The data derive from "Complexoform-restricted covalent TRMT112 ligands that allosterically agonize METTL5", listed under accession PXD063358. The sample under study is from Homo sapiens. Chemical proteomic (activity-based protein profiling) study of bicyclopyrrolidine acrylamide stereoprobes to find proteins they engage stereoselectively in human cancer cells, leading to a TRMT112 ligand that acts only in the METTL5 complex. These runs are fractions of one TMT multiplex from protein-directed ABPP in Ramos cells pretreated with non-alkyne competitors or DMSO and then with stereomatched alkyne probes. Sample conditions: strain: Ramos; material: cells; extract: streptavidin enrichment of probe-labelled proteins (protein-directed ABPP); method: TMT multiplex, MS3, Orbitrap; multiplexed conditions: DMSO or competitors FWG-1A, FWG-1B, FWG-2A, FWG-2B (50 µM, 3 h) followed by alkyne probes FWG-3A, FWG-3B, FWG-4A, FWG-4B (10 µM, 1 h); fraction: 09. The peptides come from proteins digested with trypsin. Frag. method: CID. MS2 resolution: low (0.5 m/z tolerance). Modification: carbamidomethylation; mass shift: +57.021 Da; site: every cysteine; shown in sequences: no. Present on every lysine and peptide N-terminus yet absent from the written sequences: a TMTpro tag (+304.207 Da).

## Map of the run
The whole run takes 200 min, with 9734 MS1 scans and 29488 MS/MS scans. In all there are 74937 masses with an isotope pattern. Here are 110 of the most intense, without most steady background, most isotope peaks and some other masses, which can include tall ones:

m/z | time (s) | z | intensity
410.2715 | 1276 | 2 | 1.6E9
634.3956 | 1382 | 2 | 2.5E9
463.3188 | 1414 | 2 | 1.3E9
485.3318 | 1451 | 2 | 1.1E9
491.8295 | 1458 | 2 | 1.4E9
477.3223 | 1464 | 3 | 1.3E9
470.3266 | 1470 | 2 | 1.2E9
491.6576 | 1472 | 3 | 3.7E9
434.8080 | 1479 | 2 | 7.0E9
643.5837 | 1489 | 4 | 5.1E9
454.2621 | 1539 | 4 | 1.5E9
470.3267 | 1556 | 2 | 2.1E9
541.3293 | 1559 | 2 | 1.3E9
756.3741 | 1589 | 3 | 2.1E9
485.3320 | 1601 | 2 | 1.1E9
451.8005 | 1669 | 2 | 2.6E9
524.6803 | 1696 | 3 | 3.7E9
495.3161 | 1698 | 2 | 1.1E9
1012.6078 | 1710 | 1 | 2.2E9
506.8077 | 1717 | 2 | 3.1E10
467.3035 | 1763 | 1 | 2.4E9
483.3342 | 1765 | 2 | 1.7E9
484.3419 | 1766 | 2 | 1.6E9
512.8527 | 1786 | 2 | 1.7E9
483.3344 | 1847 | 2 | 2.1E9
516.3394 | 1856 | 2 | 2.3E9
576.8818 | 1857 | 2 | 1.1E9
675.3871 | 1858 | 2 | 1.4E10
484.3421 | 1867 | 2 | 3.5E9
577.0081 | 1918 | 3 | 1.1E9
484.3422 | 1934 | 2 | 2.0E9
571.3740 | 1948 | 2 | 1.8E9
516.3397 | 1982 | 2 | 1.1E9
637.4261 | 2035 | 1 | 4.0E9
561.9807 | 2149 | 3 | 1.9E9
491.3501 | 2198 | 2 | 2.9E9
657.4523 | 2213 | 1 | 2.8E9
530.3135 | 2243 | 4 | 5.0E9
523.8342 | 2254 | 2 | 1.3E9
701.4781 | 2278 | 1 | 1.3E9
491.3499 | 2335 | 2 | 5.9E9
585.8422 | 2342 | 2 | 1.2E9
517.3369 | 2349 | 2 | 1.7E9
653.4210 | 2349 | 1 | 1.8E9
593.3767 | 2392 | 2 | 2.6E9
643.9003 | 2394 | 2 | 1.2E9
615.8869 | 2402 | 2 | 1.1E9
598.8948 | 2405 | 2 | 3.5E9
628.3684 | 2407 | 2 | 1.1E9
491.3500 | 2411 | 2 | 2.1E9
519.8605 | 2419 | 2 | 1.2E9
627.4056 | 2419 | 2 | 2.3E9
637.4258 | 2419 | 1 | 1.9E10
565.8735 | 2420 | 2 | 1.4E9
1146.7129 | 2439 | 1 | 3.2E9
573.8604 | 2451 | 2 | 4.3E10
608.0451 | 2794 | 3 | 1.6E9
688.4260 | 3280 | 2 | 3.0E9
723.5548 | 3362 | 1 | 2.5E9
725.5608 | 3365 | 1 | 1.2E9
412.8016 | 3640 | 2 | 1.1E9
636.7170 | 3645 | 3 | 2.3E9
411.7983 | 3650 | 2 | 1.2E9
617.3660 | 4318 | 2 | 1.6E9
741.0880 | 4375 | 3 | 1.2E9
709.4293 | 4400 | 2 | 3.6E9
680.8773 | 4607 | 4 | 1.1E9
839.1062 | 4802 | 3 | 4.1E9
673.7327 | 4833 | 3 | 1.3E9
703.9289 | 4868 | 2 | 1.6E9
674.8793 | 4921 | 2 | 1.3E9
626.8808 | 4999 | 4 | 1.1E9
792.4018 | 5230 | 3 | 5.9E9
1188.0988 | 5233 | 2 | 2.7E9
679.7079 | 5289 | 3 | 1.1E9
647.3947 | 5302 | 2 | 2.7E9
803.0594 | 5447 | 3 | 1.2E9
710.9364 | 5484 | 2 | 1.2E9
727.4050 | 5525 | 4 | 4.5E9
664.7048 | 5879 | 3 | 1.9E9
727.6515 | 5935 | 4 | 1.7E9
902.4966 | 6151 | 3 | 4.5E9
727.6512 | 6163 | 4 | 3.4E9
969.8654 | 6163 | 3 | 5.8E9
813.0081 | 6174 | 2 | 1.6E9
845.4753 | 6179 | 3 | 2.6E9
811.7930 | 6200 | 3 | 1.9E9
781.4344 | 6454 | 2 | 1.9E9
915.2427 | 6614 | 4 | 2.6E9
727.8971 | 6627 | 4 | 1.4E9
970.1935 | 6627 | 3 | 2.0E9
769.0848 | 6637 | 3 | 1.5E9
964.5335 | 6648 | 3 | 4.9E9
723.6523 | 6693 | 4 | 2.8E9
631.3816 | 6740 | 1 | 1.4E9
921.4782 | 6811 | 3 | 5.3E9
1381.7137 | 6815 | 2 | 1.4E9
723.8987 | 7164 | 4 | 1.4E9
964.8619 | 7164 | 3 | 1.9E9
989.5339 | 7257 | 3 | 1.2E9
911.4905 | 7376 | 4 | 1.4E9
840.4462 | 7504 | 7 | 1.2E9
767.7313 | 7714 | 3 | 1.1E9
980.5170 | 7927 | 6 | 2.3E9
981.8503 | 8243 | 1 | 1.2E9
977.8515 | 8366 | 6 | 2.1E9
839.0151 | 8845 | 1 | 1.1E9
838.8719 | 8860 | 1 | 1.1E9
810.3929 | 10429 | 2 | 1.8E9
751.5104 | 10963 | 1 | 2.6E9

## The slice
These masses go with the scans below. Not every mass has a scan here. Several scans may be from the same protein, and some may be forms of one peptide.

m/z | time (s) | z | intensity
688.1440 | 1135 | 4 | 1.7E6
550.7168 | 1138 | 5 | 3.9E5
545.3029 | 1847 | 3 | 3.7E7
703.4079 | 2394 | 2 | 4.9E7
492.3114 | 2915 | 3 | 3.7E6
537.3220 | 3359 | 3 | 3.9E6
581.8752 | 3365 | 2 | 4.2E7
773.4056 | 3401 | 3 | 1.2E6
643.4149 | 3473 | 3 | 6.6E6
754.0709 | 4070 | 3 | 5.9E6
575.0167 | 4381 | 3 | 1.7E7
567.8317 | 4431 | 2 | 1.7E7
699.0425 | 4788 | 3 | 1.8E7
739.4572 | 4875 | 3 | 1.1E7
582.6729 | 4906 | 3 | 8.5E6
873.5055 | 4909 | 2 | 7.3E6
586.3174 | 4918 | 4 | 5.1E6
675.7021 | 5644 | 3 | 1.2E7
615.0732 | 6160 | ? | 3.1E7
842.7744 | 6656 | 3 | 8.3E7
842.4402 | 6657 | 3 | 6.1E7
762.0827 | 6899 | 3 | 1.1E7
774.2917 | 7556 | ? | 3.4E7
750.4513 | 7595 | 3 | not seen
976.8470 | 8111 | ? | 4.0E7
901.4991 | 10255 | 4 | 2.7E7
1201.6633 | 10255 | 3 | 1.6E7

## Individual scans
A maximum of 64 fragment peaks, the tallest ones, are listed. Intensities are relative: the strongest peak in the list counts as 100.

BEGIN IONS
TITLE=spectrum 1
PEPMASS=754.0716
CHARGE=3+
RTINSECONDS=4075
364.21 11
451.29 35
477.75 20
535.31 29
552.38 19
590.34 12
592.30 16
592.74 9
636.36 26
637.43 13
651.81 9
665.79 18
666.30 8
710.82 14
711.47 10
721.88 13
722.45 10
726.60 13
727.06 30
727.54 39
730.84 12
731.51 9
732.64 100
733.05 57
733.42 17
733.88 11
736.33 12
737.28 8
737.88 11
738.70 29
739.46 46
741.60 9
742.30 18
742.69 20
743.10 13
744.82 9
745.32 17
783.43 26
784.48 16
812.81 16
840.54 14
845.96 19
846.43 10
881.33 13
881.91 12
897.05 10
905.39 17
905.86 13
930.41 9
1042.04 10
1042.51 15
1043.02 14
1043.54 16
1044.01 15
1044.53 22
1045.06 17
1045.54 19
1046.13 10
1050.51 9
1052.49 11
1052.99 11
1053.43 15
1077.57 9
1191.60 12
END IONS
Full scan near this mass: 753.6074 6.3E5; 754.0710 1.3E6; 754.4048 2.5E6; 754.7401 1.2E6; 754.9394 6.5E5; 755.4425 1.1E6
What each peak is: 451.29 y1 +K, 727.54 y3 +M[Oxidation]E, 710.82 b9(2+) or y9-18(2+), 840.54 y4 or y11(2+), 905.39 b12(2+) or y12(2+)
ID: M[Oxidation]EQLNELELLM[Oxidation]EK - 0.60 / AITHLNNNFM[Oxidation]FGQK isolated at M+1 - 0.10
Protein: DNA replication ATP-dependent helicase/nuclease DNA2 (DNA2, P51530), if the peptide is right

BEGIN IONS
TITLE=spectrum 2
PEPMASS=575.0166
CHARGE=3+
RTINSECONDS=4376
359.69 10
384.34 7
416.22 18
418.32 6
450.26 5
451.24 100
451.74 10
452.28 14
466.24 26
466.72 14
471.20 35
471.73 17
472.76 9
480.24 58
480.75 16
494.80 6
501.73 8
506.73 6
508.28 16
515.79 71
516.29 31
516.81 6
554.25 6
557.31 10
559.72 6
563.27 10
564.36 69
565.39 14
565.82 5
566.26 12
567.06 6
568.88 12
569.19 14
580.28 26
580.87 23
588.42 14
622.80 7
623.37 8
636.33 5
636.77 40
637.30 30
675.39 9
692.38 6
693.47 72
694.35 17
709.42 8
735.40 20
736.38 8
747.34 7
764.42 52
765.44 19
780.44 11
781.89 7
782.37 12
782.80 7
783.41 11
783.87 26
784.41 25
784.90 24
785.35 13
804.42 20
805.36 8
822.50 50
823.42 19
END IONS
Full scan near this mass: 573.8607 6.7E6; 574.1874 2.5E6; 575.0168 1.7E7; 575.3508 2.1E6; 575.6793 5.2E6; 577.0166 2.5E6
What each peak is: 451.24 y1 +K, 564.36 y2 +I, 693.47 y3 +E, 764.42 y4 +A, 451.74 y5(2+) +H, 494.80 y6(2+) +S, 418.32 b1 +I, 588.42 b3 +GL, 735.40 b4 +F, 822.50 b5 +S, 480.24 b6(2+) +H, 515.79 b7(2+) +A, 580.28 b8(2+) +E, 636.77 b9(2+) +I, 675.39 y3-18, 804.42 b5-18, 471.20 b6-18(2+), 569.19 precursor-18(3+), 565.39 y2 M+1, 694.35 y3 M+1, 736.38 b4 M+1, 765.44 y4 M+1, 805.36 b5-18 M+1, 823.42 b5 M+1
ID: IGLFSHAEIK - 0.99
Protein: U3 small nucleolar RNA-associated protein 6 homolog (UTP6, Q9NYH9)

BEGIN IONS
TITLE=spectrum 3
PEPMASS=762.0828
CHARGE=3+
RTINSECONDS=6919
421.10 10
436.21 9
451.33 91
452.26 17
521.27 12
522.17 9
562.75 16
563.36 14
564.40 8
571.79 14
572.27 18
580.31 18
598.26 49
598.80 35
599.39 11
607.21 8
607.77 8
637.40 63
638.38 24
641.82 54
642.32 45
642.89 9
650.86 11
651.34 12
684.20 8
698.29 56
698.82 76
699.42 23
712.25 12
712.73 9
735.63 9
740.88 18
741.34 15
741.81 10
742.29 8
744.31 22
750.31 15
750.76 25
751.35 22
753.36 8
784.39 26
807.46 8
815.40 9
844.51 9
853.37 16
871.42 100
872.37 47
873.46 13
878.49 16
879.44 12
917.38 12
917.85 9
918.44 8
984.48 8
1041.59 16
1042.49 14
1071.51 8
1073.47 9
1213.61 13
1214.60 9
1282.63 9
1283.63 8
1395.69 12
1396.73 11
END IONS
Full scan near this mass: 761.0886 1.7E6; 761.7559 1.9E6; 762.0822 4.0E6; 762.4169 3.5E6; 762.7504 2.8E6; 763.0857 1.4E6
What each peak is: 451.33 y1 +K, 580.31 y2 +E, 637.40 y3 +G, 784.39 y4 +M[Oxidation], 871.42 y5 +S, 436.21 y5(2+), 984.48 y6 +I, 1071.51 y7 +S, 807.46 b4, 878.49 b5 +A, 1041.59 b6 +Y, 1213.61 b8 +TA, 607.77 b8(2+), 651.34 b9(2+) +S, 751.35 b11(2+) +IS, 917.38 b14(2+) +M[Oxidation]GE, 598.26 b8-18(2+), 641.82 b9-18(2+), 698.29 b10-18(2+), 815.40 b12-18(2+), 562.75 b7-18(2+) or y8-18(2+), 571.79 y8(2+) or b7(2+), 853.37 y5-18 or b13(2+), 452.26 y1 M+1, 638.38 y3 M+1, 872.37 y5 M+1, 1214.60 b8 M+1
ID: LIEFAYTASISM[Oxidation]GEK - 0.99
Protein: Kelch-like ECH-associated protein 1 (KEAP1, Q14145)

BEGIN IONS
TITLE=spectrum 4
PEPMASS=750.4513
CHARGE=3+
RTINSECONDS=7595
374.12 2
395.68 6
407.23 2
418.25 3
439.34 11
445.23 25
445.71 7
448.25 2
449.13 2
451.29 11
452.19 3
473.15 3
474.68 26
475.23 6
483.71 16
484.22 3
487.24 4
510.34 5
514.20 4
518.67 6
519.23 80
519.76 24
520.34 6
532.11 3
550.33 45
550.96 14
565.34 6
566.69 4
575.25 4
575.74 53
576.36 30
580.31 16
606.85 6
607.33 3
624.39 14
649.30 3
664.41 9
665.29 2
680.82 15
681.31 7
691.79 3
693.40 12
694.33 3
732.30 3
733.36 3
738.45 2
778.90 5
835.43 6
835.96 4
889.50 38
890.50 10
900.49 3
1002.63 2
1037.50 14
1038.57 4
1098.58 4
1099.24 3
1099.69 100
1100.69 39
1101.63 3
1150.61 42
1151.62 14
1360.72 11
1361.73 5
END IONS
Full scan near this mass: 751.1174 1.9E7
What each peak is: 451.29 y1 +K, 580.31 y2 +E, 693.40 y3 +L, 889.50 y5 +PV, 445.23 y5(2+), 1002.63 y6 +L, 1099.69 y7 +P, 550.33 y7(2+), 606.85 y8(2+) +L, 418.25 b1 +L, 565.34 b2 +M[Oxidation], 664.41 b3 +V, 483.71 b7(2+), 1037.50 b8 +A, 519.23 b8(2+), 1150.61 b9 +L, 575.74 b9(2+), 624.39 b10(2+) +P, 1360.72 b11 +L, 680.82 b11(2+), 778.90 b13(2+) +PV, 835.43 b14(2+) +L, 733.36 b4-18, 510.34 b8-18(2+), 452.19 y1 M+1, 665.29 b3 M+1, 694.33 y3 M+1, 890.50 y5 M+1, 1038.57 b8 M+1, 1100.69 y7 M+1, 1151.62 b9 M+1, 1361.73 b11 M+1
ID: LM[Oxidation]VSGSAALPLPVLEK - 0.99
Protein: Malonate--CoA ligase ACSF3, mitochondrial (ACSF3, Q4G176)

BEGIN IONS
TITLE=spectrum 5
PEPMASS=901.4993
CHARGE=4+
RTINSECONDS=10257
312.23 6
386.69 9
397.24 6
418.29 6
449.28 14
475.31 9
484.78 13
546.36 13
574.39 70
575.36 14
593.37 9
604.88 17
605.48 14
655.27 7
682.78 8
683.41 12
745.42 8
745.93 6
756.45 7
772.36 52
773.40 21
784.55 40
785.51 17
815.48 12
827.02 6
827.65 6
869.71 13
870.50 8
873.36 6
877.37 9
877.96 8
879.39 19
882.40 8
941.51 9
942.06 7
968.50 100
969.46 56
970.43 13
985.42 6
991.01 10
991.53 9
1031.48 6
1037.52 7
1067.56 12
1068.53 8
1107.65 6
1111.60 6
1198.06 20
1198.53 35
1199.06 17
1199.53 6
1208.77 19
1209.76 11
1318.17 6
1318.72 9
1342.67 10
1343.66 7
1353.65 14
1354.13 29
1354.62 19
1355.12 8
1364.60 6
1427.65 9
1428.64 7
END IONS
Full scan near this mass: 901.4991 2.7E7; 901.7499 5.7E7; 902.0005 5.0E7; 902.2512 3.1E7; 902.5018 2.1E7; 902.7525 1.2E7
What each peak is: 772.36 y6, 386.69 y6(2+), 968.50 y8 +PV, 484.78 y8(2+), 1067.56 y9 +V, 1364.60 y12 +PAE, 682.78 y12(2+), 1198.53 y22(2+), 1354.13 y25(2+) +PLT, 475.31 b2 +LG, 574.39 b3 +V, 784.55 b5 +PL, 449.28 b6(2+) +L, 1107.65 b8 +PL, 1208.77 b9 +T, 604.88 b9(2+), 827.02 b13(2+), 941.51 b16(2+) +TGA, 991.01 b17(2+) +V, 1318.72 b23(2+), 546.36 y4 or a3, 575.36 b3 M+1, 773.40 y6 M+1, 785.51 b5 M+1, 969.46 y8 M+1, 1068.53 y9 M+1, 1209.76 b9 M+1
ID: LGVPLLPLTPAIYTGAVEEPAEVPVPEQGWR - 0.90
Protein: Malonate--CoA ligase ACSF3, mitochondrial (ACSF3, Q4G176)

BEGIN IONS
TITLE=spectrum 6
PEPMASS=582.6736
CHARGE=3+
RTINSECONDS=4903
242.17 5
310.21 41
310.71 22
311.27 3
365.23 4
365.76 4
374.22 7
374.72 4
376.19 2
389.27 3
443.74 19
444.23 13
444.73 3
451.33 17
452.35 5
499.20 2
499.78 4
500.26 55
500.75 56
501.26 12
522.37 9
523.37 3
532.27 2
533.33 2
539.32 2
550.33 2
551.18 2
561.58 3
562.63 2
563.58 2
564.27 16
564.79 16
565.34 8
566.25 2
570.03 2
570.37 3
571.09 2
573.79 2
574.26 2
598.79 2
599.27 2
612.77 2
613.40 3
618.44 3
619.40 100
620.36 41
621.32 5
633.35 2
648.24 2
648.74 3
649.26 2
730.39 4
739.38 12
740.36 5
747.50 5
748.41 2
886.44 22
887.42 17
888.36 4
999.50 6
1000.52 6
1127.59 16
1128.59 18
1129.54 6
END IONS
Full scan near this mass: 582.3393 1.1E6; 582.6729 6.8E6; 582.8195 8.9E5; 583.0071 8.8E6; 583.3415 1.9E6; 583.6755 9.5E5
What each peak is: 451.33 y1 +K, 522.37 y2 +A, 619.40 y3 +P, 310.21 y3(2+), 747.50 y4 +Q, 374.22 y4(2+), 539.32 b2 +AY, 739.38 b4 +AE, 886.44 b5 +F, 443.74 b5(2+), 999.50 b6 +L, 500.75 b6(2+), 1127.59 b7 +Q, 564.27 b7(2+), 730.39 y4-17, 452.35 y1 M+1, 523.37 y2 M+1, 620.36 y3 M+1, 740.36 b4 M+1, 748.41 y4 M+1
ID: AYAEFLQPAK - 0.99
Protein: Coiled-coil domain-containing protein R3HCC1L (R3HCC1L, Q7Z5L2)

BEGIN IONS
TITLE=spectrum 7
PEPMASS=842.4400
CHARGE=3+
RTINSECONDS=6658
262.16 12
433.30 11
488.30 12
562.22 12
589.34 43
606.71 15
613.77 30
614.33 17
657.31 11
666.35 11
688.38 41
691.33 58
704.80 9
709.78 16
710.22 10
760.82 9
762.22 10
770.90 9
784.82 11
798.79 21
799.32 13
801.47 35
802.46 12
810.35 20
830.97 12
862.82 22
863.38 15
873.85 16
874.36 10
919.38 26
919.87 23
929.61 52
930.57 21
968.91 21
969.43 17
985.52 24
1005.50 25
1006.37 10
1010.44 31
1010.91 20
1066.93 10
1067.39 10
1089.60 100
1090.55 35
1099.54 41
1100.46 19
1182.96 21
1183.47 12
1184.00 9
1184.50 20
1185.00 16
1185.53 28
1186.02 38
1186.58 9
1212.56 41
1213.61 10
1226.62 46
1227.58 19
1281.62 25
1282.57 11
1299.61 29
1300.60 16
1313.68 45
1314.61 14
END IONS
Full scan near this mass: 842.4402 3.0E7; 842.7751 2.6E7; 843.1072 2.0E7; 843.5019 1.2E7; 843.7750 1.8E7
What each peak is: 262.16 y2 +SR, 488.30 y4 +LI, 589.34 y5 +T, 688.38 y6 +V, 801.47 y7 +L, 929.61 y8 +Q, 1089.60 y9 +C, 1226.62 y10 +H, 613.77 y10(2+), 1313.68 y11 +S, 657.31 y11(2+), 770.90 y13(2+) +NL, 433.30 b1 +Q, 562.22 b2 +E, 691.33 b3 +E, 985.52 b5 +FF, 1099.54 b6 +N, 1212.56 b7 +L, 1299.61 b8 +S, 798.79 b10(2+) +HC, 862.82 b11(2+) +Q, 919.38 b12(2+) +L, 968.91 b13(2+) +V, 1281.62 b8-18, 1010.44 b14-18(2+), 802.46 y7 M+1, 930.57 y8 M+1, 1090.55 y9 M+1, 1100.46 b6 M+1, 1213.61 b7 M+1, 1227.58 y10 M+1, 1300.60 b8 M+1, 1314.61 y11 M+1
ID: QEEFFNLSHCQLVTLISR - 0.99
Protein: Kelch-like ECH-associated protein 1 (KEAP1, Q14145)

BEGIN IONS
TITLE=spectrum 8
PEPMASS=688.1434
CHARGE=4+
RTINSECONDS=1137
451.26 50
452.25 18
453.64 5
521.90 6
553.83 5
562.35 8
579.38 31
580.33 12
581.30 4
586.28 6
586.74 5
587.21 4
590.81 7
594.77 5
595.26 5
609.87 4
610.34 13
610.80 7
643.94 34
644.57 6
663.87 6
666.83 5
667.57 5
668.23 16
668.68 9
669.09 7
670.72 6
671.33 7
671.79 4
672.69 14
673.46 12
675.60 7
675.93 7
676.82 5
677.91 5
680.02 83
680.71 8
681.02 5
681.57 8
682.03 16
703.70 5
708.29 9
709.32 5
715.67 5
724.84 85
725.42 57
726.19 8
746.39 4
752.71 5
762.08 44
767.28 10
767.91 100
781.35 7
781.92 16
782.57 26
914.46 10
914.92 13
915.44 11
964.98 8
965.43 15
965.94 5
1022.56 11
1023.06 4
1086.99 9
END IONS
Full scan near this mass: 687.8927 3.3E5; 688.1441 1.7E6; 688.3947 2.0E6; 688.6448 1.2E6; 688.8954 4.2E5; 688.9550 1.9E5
What each peak is: 451.26 y1 +K, 579.38 y2 +Q, 708.29 y3 +E, 594.77 y8(2+), 682.03 b7(2+), 781.92 b9(2+) +QA, 914.46 b12(2+) +PPA, 964.98 b13(2+) +T, 724.84 b15(3+) +NE, 767.28 b16(3+) +Q, 562.35 y2-17, 452.25 y1 M+1, 580.33 y2 M+1, 709.32 y3 M+1
ID: RKPPAM[Oxidation]GQAPPATNEQK - 0.99
Protein: Serine/threonine-protein kinase tousled-like 2 (TLK2, Q86UE8)

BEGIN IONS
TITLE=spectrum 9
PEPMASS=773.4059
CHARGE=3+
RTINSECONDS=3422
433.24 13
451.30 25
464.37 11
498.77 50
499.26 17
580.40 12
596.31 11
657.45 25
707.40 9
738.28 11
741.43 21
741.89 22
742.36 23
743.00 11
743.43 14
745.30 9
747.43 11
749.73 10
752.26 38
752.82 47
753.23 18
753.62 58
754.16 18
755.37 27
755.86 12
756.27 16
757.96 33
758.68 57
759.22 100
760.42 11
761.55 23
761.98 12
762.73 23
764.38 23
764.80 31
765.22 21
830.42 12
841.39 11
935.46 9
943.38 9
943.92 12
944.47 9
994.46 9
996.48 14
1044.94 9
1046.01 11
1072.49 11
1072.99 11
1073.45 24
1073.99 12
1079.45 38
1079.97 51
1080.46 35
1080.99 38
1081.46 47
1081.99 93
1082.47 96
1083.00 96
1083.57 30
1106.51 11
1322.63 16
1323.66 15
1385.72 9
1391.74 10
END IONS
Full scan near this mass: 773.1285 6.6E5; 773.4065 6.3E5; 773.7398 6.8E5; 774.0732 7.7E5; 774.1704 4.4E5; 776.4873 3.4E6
What each peak is: 996.48 y5, 498.77 y5(2+), 745.30 y9(2+), 943.92 y12(2+) +YYA, 433.24 b1 +Q, 596.31 b2 +Y, 759.22 b3 +Y, 830.42 b4 +A, 1106.51 b6 +YL, 1322.63 b8 +TD, 1072.99 b12(2+), 741.43 b3-18, 742.36 b3-17, 760.42 b3 M+1, 1323.66 b8 M+1
ID: QYYAYLTDTQCKR - 0.90
Protein: Phosphatidylserine synthase 1 (PTDSS1, P48651)

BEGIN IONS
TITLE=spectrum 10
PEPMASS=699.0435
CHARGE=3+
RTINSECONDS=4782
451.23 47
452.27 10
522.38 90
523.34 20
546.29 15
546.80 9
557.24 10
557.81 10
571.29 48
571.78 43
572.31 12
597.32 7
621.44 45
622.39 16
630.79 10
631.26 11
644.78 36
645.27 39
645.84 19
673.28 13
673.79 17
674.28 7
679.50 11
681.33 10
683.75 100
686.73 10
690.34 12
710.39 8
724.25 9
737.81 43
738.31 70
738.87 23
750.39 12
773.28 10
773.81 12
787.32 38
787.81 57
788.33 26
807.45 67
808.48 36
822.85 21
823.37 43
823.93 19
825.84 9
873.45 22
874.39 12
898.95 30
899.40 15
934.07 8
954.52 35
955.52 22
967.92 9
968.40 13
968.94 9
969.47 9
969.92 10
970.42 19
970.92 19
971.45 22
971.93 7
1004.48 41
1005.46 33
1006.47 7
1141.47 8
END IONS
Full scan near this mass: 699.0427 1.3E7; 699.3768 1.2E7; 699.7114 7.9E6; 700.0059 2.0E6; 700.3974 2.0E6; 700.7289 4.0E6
What each peak is: 451.23 y1 +K, 522.38 y2 +A, 621.44 y3 +V, 807.45 y5 +GE, 954.52 y6 +F, 546.29 y7(2+) +H, 597.32 b2 +EY, 710.39 b3 +I, 873.45 b4 +Y, 1004.48 b5 +M, 1141.47 b6 +H, 571.29 b6(2+), 645.27 b7(2+) +F, 673.79 b8(2+) +G, 738.31 b9(2+) +E, 787.81 b10(2+) +V, 823.37 b11(2+) +A, 750.39 y4 or y10(2+), 452.27 y1 M+1, 523.34 y2 M+1, 622.39 y3 M+1, 808.48 y5 M+1, 874.39 b4 M+1, 955.52 y6 M+1, 1005.46 b5 M+1
ID: EYIYMHFGEVAK - 0.99
Protein: Kelch-like ECH-associated protein 1 (KEAP1, Q14145)

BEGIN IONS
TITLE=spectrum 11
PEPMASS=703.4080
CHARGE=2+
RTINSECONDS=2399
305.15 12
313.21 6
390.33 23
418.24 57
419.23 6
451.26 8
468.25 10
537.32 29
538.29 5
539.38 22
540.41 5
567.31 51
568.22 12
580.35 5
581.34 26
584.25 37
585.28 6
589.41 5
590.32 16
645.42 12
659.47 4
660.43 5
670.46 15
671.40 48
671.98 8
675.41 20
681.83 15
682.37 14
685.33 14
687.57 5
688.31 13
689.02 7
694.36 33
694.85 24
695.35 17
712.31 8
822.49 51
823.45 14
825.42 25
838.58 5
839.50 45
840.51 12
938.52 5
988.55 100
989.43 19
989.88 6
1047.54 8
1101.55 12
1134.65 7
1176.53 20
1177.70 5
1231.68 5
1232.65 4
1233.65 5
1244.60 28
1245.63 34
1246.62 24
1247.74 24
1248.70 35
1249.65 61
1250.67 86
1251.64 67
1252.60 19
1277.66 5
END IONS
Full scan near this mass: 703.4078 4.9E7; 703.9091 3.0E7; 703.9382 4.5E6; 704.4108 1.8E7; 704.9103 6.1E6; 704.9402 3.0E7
What each peak is: 584.25 y5, 712.31 y6 +Q, 825.42 y7 +I, 988.55 y8 +Y, 418.24 b1 +I, 581.34 b2 +Y, 822.49 b4 +IQ, 1047.54 b6 +PQ, 1134.65 b7 +S, 1231.68 b8 +P, 567.31 y5-17, 390.33 a1, 419.23 b1 M+1, 568.22 y5-17 M+1, 585.28 y5 M+1, 823.45 b4 M+1, 989.43 y8 M+1, 1232.65 b8 M+1
ID: IYIQPQSPR - 0.99
Protein: Regulator of G-protein signaling 13 (RGS13, O14921)

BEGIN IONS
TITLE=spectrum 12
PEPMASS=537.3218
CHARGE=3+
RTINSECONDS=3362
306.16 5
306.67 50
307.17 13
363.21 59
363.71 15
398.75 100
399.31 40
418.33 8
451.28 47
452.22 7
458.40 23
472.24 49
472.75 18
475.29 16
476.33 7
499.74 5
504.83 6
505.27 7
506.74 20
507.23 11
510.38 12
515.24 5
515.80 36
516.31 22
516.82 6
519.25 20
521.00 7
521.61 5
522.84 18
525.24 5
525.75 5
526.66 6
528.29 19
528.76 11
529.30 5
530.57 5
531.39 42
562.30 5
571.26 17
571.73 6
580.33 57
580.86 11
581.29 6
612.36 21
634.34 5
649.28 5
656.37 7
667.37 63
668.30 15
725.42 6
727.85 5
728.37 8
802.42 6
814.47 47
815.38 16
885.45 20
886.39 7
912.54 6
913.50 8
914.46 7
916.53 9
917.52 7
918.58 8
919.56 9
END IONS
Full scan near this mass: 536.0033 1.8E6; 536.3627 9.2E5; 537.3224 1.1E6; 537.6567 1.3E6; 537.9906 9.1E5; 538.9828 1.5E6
What each peak is: 451.28 y1 +K, 580.33 y2 +E, 667.37 y3 +S, 814.47 y4 +F, 885.45 y5 +A, 499.74 y6(2+) +L, 475.29 b2 +GI, 612.36 b3 +H, 306.67 b3(2+), 725.42 b4 +L, 363.21 b4(2+), 398.75 b5(2+) +A, 472.24 b6(2+) +F, 515.80 b7(2+) +S, 562.30 y2-18, 506.74 b7-18(2+), 571.26 b8-18(2+), 531.39 precursor-18(3+), 452.22 y1 M+1, 476.33 b2 M+1, 668.30 y3 M+1, 815.38 y4 M+1, 886.39 y5 M+1
ID: GIHLAFSEK - 0.99
Protein: Sentrin-specific protease 5 (SENP5, Q96HI0)

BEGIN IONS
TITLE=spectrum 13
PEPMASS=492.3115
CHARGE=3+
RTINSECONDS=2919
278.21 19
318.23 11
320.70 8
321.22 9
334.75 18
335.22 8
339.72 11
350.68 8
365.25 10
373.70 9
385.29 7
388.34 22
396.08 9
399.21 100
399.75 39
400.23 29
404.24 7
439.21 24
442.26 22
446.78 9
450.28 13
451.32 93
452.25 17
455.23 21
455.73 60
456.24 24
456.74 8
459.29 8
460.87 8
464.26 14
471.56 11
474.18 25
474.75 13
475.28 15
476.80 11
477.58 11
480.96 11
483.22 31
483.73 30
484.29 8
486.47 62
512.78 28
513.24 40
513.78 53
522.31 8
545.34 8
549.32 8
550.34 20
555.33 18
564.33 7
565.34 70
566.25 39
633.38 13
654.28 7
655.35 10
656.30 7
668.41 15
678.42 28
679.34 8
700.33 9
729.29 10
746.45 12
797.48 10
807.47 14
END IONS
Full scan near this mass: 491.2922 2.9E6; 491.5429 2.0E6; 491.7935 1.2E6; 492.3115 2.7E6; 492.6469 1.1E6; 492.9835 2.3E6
What each peak is: 451.32 y1 +K, 565.34 y2 +N, 678.42 y3 +L, 807.47 y4 +E, 404.24 y4(2+), 460.87 y5(2+) +L, 442.26 b1 +H, 555.33 b2 +L, 278.21 b2(2+), 668.41 b3 +L, 334.75 b3(2+), 797.48 b4 +E, 399.21 b4(2+), 455.73 b5(2+) +L, 513.24 b6(2+) +N, 486.47 precursor-18(3+), 452.25 y1 M+1, 679.34 y3 M+1
ID: HLLELNK - 0.99
Protein: Centromere protein H (CENPH, Q9H3R5)

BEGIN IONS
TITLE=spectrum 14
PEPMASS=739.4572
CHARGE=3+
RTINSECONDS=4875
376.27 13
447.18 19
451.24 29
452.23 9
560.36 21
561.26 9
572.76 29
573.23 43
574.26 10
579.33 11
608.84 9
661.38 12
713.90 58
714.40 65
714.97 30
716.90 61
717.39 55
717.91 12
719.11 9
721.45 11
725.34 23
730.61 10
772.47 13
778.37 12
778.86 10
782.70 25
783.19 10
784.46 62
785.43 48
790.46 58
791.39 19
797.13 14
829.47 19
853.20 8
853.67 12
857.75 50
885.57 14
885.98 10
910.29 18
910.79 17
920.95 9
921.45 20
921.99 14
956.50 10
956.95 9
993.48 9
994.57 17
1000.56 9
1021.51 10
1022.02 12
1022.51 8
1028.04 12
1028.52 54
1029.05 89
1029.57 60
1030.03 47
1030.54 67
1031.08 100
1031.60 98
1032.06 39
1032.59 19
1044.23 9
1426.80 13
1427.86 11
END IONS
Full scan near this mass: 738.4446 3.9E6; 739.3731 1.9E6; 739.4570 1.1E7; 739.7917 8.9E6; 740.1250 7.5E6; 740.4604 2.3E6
What each peak is: 451.24 y1 +K, 1426.80 y7, 714.40 y7(2+), 778.37 y8(2+) +Q[Deamidated], 829.47 y9(2+) +T, 885.57 y10(2+) +L, 921.45 y11(2+) +A, 376.27 b1 +A, 447.18 b2 +A, 560.36 b3 +L, 661.38 b4 +T, 790.46 b5 +Q[Deamidated], 772.47 b5-18, 452.23 y1 M+1, 561.26 b3 M+1, 791.39 b5 M+1, 1427.86 y7 M+1
ID: AALTQ[Deamidated]AKSQRTK - 0.30 / AALTQAKSQ[Deamidated]RTK - 0.05
Protein: Splicing factor 45 (RBM17, Q96I25), if the peptide is right

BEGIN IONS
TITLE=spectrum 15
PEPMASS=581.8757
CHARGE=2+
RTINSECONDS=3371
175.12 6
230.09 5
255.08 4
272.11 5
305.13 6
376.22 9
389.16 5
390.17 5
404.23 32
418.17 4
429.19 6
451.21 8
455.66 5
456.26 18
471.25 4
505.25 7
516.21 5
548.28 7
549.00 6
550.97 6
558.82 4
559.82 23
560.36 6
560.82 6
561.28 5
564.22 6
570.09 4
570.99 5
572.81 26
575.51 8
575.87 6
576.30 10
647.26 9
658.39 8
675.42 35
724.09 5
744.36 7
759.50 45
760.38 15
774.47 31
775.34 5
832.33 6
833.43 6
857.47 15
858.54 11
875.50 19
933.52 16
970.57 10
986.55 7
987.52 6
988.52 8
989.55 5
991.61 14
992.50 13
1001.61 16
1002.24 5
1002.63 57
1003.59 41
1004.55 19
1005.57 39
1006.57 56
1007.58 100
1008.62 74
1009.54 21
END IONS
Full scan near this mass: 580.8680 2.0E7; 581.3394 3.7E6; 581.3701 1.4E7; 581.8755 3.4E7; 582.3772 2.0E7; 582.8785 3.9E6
What each peak is: 175.12 y1 +R, 389.16 y3 +TL, 658.39 y6 +AVV, 759.50 y7 +T, 404.23 b1 +V, 505.25 b2 +T, 576.30 b3 +A, 675.42 b4 +V, 774.47 b5 +V, 875.50 b6 +T, 988.52 b7 +L, 471.25 y4-17, 857.47 b6-18, 970.57 b7-18, 376.22 a1, 548.28 a3, 572.81 precursor-18(2+), 760.38 y7 M+1, 775.34 b5 M+1, 989.55 b7 M+1
ID: VTAVVTLR - 0.99
Protein: Malonate--CoA ligase ACSF3, mitochondrial (ACSF3, Q4G176)

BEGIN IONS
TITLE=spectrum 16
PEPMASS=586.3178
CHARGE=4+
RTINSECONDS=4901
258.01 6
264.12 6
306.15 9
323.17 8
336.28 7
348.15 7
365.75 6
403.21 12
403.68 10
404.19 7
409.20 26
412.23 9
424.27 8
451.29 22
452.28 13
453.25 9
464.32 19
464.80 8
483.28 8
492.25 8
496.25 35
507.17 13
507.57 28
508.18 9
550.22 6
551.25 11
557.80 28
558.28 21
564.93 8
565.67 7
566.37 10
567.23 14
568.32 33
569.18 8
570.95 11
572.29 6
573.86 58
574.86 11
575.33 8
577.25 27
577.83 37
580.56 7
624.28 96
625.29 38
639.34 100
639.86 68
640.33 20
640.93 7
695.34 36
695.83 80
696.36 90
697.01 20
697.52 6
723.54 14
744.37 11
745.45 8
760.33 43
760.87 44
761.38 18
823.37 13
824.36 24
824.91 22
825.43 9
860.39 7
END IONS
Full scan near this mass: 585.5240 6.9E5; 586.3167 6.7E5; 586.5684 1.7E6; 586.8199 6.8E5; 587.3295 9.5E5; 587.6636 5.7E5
What each peak is: 409.20 y3 +PHR, 496.25 y4 +S, 567.23 y5 +A, 624.28 y6 +G, 695.34 y7 +A, 348.15 y7(2+), 823.37 y8 +Q, 412.23 y8(2+), 365.75 b4(2+), 557.80 b8(2+), 639.34 b9(2+) +Y, 696.36 b10(2+) +L, 760.87 b11(2+) +E, 824.36 b12(2+) +Q, 550.22 y5-17, 625.29 y6 M+1
ID: GRPDSLLAYLEQAGASPHR - 0.99
Protein: Vacuolar protein sorting-associated protein 18 homolog (VPS18, Q9P253)

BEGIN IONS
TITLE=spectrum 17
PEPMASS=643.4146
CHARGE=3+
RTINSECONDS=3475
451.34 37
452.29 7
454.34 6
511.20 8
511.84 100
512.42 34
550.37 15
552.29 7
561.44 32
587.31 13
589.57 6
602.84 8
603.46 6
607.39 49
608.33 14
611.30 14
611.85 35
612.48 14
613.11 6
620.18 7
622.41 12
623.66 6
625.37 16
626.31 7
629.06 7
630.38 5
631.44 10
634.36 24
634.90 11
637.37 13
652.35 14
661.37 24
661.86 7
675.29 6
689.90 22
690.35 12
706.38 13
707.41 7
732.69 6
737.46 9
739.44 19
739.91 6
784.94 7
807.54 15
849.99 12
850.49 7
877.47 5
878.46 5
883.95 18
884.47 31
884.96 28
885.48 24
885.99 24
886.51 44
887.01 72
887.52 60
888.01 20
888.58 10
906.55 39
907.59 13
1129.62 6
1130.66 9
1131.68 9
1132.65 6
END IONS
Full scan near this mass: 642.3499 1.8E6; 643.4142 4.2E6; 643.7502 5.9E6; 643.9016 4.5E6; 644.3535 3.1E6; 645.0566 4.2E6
What each peak is: 451.34 y1 +K, 550.37 y2 +V, 607.39 y3 +G, 706.38 y4 +V, 807.54 y5 +T, 906.55 y6 +V, 511.20 y7(2+) +D, 561.44 b5(2+), 611.85 b6(2+) +T, 661.37 b7(2+) +V, 689.90 b8(2+) +G, 739.44 b9(2+) +V, 602.84 b6-18(2+), 652.35 b7-18(2+), 637.37 precursor-18(3+), 452.29 y1 M+1, 608.33 y3 M+1, 707.41 y4 M+1
ID: GKIDVTVGVK - 0.99
Protein: DNA replication ATP-dependent helicase/nuclease DNA2 (DNA2, P51530)

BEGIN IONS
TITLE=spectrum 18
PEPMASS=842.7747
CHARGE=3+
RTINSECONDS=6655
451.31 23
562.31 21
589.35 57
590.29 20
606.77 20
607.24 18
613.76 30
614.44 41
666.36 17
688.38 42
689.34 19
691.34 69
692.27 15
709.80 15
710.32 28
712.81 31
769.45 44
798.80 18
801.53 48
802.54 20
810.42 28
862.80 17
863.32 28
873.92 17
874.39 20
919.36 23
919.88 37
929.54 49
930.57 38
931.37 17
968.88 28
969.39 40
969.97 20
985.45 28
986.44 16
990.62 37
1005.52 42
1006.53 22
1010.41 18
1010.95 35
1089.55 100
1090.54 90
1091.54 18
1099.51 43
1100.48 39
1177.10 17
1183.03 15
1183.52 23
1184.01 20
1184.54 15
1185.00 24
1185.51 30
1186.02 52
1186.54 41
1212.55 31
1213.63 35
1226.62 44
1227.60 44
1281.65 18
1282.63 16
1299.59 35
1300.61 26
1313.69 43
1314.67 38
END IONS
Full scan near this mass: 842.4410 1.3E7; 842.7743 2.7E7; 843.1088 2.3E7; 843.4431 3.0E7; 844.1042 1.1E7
What each peak is: 589.35 y5, 688.38 y6 +V, 801.53 y7 +L, 929.54 y8 +Q, 1089.55 y9 +C, 1226.62 y10 +H, 613.76 y10(2+), 1313.69 y11 +S, 562.31 b2 +QE, 691.34 b3 +E, 985.45 b5 +FF, 1099.51 b6 +N, 1212.55 b7 +L, 1299.59 b8 +S, 798.80 b10(2+) +HC, 862.80 b11(2+) +Q, 919.88 b12(2+) +L, 969.39 b13(2+) +V, 1281.65 b8-18, 709.80 b9-18(2+), 810.42 a4, 590.29 y5 M+1, 689.34 y6 M+1, 692.27 b3 M+1, 802.54 y7 M+1, 986.44 b5 M+1, 1300.61 b8 M+1, 1314.67 y11 M+1
ID: QEEFFNLSHCQLVTLISR isolated at M+1 - 0.99
Protein: Kelch-like ECH-associated protein 1 (KEAP1, Q14145)

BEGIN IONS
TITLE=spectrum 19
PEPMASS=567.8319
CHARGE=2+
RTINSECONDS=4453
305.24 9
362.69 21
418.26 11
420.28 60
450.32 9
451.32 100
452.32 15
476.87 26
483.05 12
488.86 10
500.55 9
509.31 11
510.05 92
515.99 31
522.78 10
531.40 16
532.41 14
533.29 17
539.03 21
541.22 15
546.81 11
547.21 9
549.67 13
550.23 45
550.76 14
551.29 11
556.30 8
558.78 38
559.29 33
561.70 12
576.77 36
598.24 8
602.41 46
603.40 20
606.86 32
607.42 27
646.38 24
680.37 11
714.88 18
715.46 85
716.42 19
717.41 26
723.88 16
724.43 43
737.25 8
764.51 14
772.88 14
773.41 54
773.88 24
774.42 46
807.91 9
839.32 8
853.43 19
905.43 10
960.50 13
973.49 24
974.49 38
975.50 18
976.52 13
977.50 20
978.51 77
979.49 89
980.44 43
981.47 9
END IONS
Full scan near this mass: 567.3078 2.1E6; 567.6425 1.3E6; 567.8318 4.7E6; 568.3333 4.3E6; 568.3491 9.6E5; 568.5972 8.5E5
What each peak is: 418.26 y3 +GWR, 602.41 y5 +LA, 715.46 y6 +L, 420.28 b1 +D, 533.29 b2 +L, 646.38 b3 +L, 717.41 b4 +A, 960.50 b6 +GW, 558.78 precursor-18(2+), 603.40 y5 M+1, 716.42 y6 M+1
ID: DLLAGWR - 0.99
Protein: tRNA (guanosine(18)-2'-O)-methyltransferase TARBP1 (TARBP1, Q13395)

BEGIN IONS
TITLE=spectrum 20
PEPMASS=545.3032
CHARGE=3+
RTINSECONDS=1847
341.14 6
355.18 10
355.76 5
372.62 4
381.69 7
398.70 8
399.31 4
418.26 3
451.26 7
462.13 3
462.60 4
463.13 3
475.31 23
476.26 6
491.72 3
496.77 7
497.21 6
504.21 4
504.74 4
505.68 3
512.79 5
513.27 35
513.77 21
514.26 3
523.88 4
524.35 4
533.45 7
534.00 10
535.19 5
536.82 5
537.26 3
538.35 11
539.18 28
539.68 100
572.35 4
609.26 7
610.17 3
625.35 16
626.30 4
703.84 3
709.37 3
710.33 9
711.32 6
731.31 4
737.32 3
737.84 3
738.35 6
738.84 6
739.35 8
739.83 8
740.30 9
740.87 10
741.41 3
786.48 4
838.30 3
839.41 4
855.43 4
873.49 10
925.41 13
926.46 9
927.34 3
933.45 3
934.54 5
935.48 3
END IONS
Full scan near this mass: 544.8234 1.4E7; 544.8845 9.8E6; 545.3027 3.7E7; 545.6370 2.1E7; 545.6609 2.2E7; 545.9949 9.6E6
What each peak is: 462.13 y4, 609.26 y5 +F, 710.33 y6 +T, 838.30 y7 +Q, 925.41 y8 +S, 475.31 b2 +GI, 572.35 b3 +P, 709.37 b4 +H, 398.70 b5(2+) +S, 513.27 b7(2+) +QT, 355.18 b4(2+) or y9(3+), 539.68 precursor-18(3+), 476.26 b2 M+1, 610.17 y5 M+1, 926.46 y8 M+1
ID: GIPHSQTFSSIR - 0.99
Protein: SLAIN motif-containing protein 1 (SLAIN1, Q8ND83)

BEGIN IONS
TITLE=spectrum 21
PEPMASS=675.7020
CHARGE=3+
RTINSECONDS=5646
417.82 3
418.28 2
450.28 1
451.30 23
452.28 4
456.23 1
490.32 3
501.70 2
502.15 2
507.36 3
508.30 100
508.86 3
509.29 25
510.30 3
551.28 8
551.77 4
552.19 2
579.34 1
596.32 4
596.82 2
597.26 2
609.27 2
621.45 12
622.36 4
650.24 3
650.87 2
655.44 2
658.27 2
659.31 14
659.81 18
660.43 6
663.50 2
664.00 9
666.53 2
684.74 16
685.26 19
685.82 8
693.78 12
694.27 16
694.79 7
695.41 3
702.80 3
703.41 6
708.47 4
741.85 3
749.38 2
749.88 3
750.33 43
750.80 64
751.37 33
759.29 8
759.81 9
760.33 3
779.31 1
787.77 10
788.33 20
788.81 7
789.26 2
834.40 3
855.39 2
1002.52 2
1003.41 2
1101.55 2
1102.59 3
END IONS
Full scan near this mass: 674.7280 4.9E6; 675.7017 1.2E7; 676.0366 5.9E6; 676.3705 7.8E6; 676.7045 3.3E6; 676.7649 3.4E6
What each peak is: 451.30 y1 +K, 508.30 y2 +G, 621.45 y3 +L, 708.47 y4 +S, 596.32 b3 +AYG, 855.39 b5 +VC, 1002.52 b6 +F, 501.70 b6(2+), 1101.55 b7 +V, 551.28 b7(2+), 659.81 b9(2+) +DT, 702.80 b10(2+) +S, 759.81 b11(2+) +L, 788.33 b12(2+) +G, 490.32 y2-18, 693.78 b10-18(2+), 750.80 b11-18(2+), 452.28 y1 M+1, 622.36 y3 M+1
ID: AYGVCFVDTSLGK - 0.99
Protein: DNA mismatch repair protein Msh6 (MSH6, P52701)

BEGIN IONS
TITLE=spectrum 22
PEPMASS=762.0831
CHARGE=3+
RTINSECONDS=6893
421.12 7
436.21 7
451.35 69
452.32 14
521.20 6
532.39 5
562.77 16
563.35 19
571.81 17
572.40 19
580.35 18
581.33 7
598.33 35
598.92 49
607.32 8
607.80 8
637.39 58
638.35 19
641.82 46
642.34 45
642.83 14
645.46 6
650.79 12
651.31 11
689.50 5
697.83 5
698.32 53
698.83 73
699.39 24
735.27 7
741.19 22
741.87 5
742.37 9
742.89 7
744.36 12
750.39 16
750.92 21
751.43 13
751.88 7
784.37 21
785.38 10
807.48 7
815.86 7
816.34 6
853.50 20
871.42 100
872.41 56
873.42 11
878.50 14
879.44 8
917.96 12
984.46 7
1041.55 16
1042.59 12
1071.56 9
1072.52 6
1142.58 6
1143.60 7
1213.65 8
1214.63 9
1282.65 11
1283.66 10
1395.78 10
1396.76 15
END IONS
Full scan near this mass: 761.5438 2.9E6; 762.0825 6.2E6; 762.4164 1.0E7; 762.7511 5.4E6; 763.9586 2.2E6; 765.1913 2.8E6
The same precursor as scan 3 and at about the same time. Shared peaks include that scan's y1, y2, y3, y4, y5, y5(2+), y6 and y7.
What each peak is: 451.35 y1 +K, 580.35 y2 +E, 637.39 y3 +G, 784.37 y4 +M[Oxidation], 871.42 y5 +S, 436.21 y5(2+), 984.46 y6 +I, 1071.56 y7 +S, 807.48 b4, 878.50 b5 +A, 1041.55 b6 +Y, 1213.65 b8 +TA, 607.80 b8(2+), 650.79 b9(2+) +S, 750.92 b11(2+) +IS, 917.96 b14(2+) +M[Oxidation]GE, 598.33 b8-18(2+), 1282.65 b9-18, 641.82 b9-18(2+), 1395.78 b10-18, 698.32 b10-18(2+), 741.87 b11-18(2+), 562.77 b7-18(2+) or y8-18(2+), 571.81 y8(2+) or b7(2+), 452.32 y1 M+1, 581.33 y2 M+1, 638.35 y3 M+1, 785.38 y4 M+1, 872.41 y5 M+1, 879.44 b5 M+1, 1042.59 b6 M+1, 1072.52 y7 M+1, 1283.66 b9-18 M+1
ID: LIEFAYTASISM[Oxidation]GEK - 0.99
Protein: Kelch-like ECH-associated protein 1 (KEAP1, Q14145)

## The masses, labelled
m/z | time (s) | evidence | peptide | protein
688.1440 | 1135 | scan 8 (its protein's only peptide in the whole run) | RKPPAM[Oxidation]GQAPPATNEQK | TLK2 (rests on one peptide)
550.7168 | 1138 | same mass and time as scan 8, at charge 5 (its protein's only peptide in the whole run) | RKPPAM[Oxidation]GQAPPATNEQK | TLK2 (rests on one peptide)
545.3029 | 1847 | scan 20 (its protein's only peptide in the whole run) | GIPHSQTFSSIR | SLAIN1 (rests on one peptide)
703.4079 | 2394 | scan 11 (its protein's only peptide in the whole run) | IYIQPQSPR | RGS13 (rests on one peptide)
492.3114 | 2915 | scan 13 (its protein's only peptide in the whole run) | HLLELNK | CENPH (rests on one peptide)
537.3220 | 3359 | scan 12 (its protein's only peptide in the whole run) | GIHLAFSEK | SENP5 (rests on one peptide)
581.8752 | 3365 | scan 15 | VTAVVTLR | ACSF3
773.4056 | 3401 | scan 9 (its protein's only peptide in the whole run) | QYYAYLTDTQCKR | PTDSS1 (rests on one peptide)
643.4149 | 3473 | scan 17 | GKIDVTVGVK | DNA2
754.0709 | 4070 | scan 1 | M[Oxidation]EQLNELELLM[Oxidation]EK (uncertain) | DNA2, if the peptide is right
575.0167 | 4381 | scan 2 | IGLFSHAEIK | UTP6
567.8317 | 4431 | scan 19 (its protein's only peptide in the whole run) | DLLAGWR | TARBP1 (rests on one peptide)
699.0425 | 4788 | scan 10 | EYIYMHFGEVAK | KEAP1
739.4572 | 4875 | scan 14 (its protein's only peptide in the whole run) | AALTQ[Deamidated]AKSQRTK (only a guess) | RBM17, if the peptide is right (rests on one peptide)
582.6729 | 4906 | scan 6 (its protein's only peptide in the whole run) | AYAEFLQPAK | R3HCC1L (rests on one peptide)
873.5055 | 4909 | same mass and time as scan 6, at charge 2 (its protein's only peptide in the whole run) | AYAEFLQPAK | R3HCC1L (rests on one peptide)
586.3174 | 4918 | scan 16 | GRPDSLLAYLEQAGASPHR | VPS18
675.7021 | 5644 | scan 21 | AYGVCFVDTSLGK | MSH6
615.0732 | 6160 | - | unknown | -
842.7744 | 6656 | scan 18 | QEEFFNLSHCQLVTLISR isolated at M+1 | KEAP1
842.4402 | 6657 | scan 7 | QEEFFNLSHCQLVTLISR | KEAP1
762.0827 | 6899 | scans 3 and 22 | LIEFAYTASISM[Oxidation]GEK | KEAP1
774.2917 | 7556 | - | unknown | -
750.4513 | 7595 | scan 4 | LM[Oxidation]VSGSAALPLPVLEK | ACSF3
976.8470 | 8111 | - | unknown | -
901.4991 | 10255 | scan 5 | LGVPLLPLTPAIYTGAVEEPAEVPVPEQGWR | ACSF3
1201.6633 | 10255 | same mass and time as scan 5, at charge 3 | LGVPLLPLTPAIYTGAVEEPAEVPVPEQGWR | ACSF3

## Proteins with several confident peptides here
- Scans 3, 7, 10, 18 and 22: 3 peptides of Kelch-like ECH-associated protein 1 (KEAP1, Q14145). These scans cover residues 136-150 and 205-234 of its 624 residues.
- Scans 4, 5 and 15: 3 peptides of Malonate--CoA ligase ACSF3, mitochondrial (ACSF3, Q4G176). These scans cover residues 163-193, 327-342 and 516-523 of its 576 residues.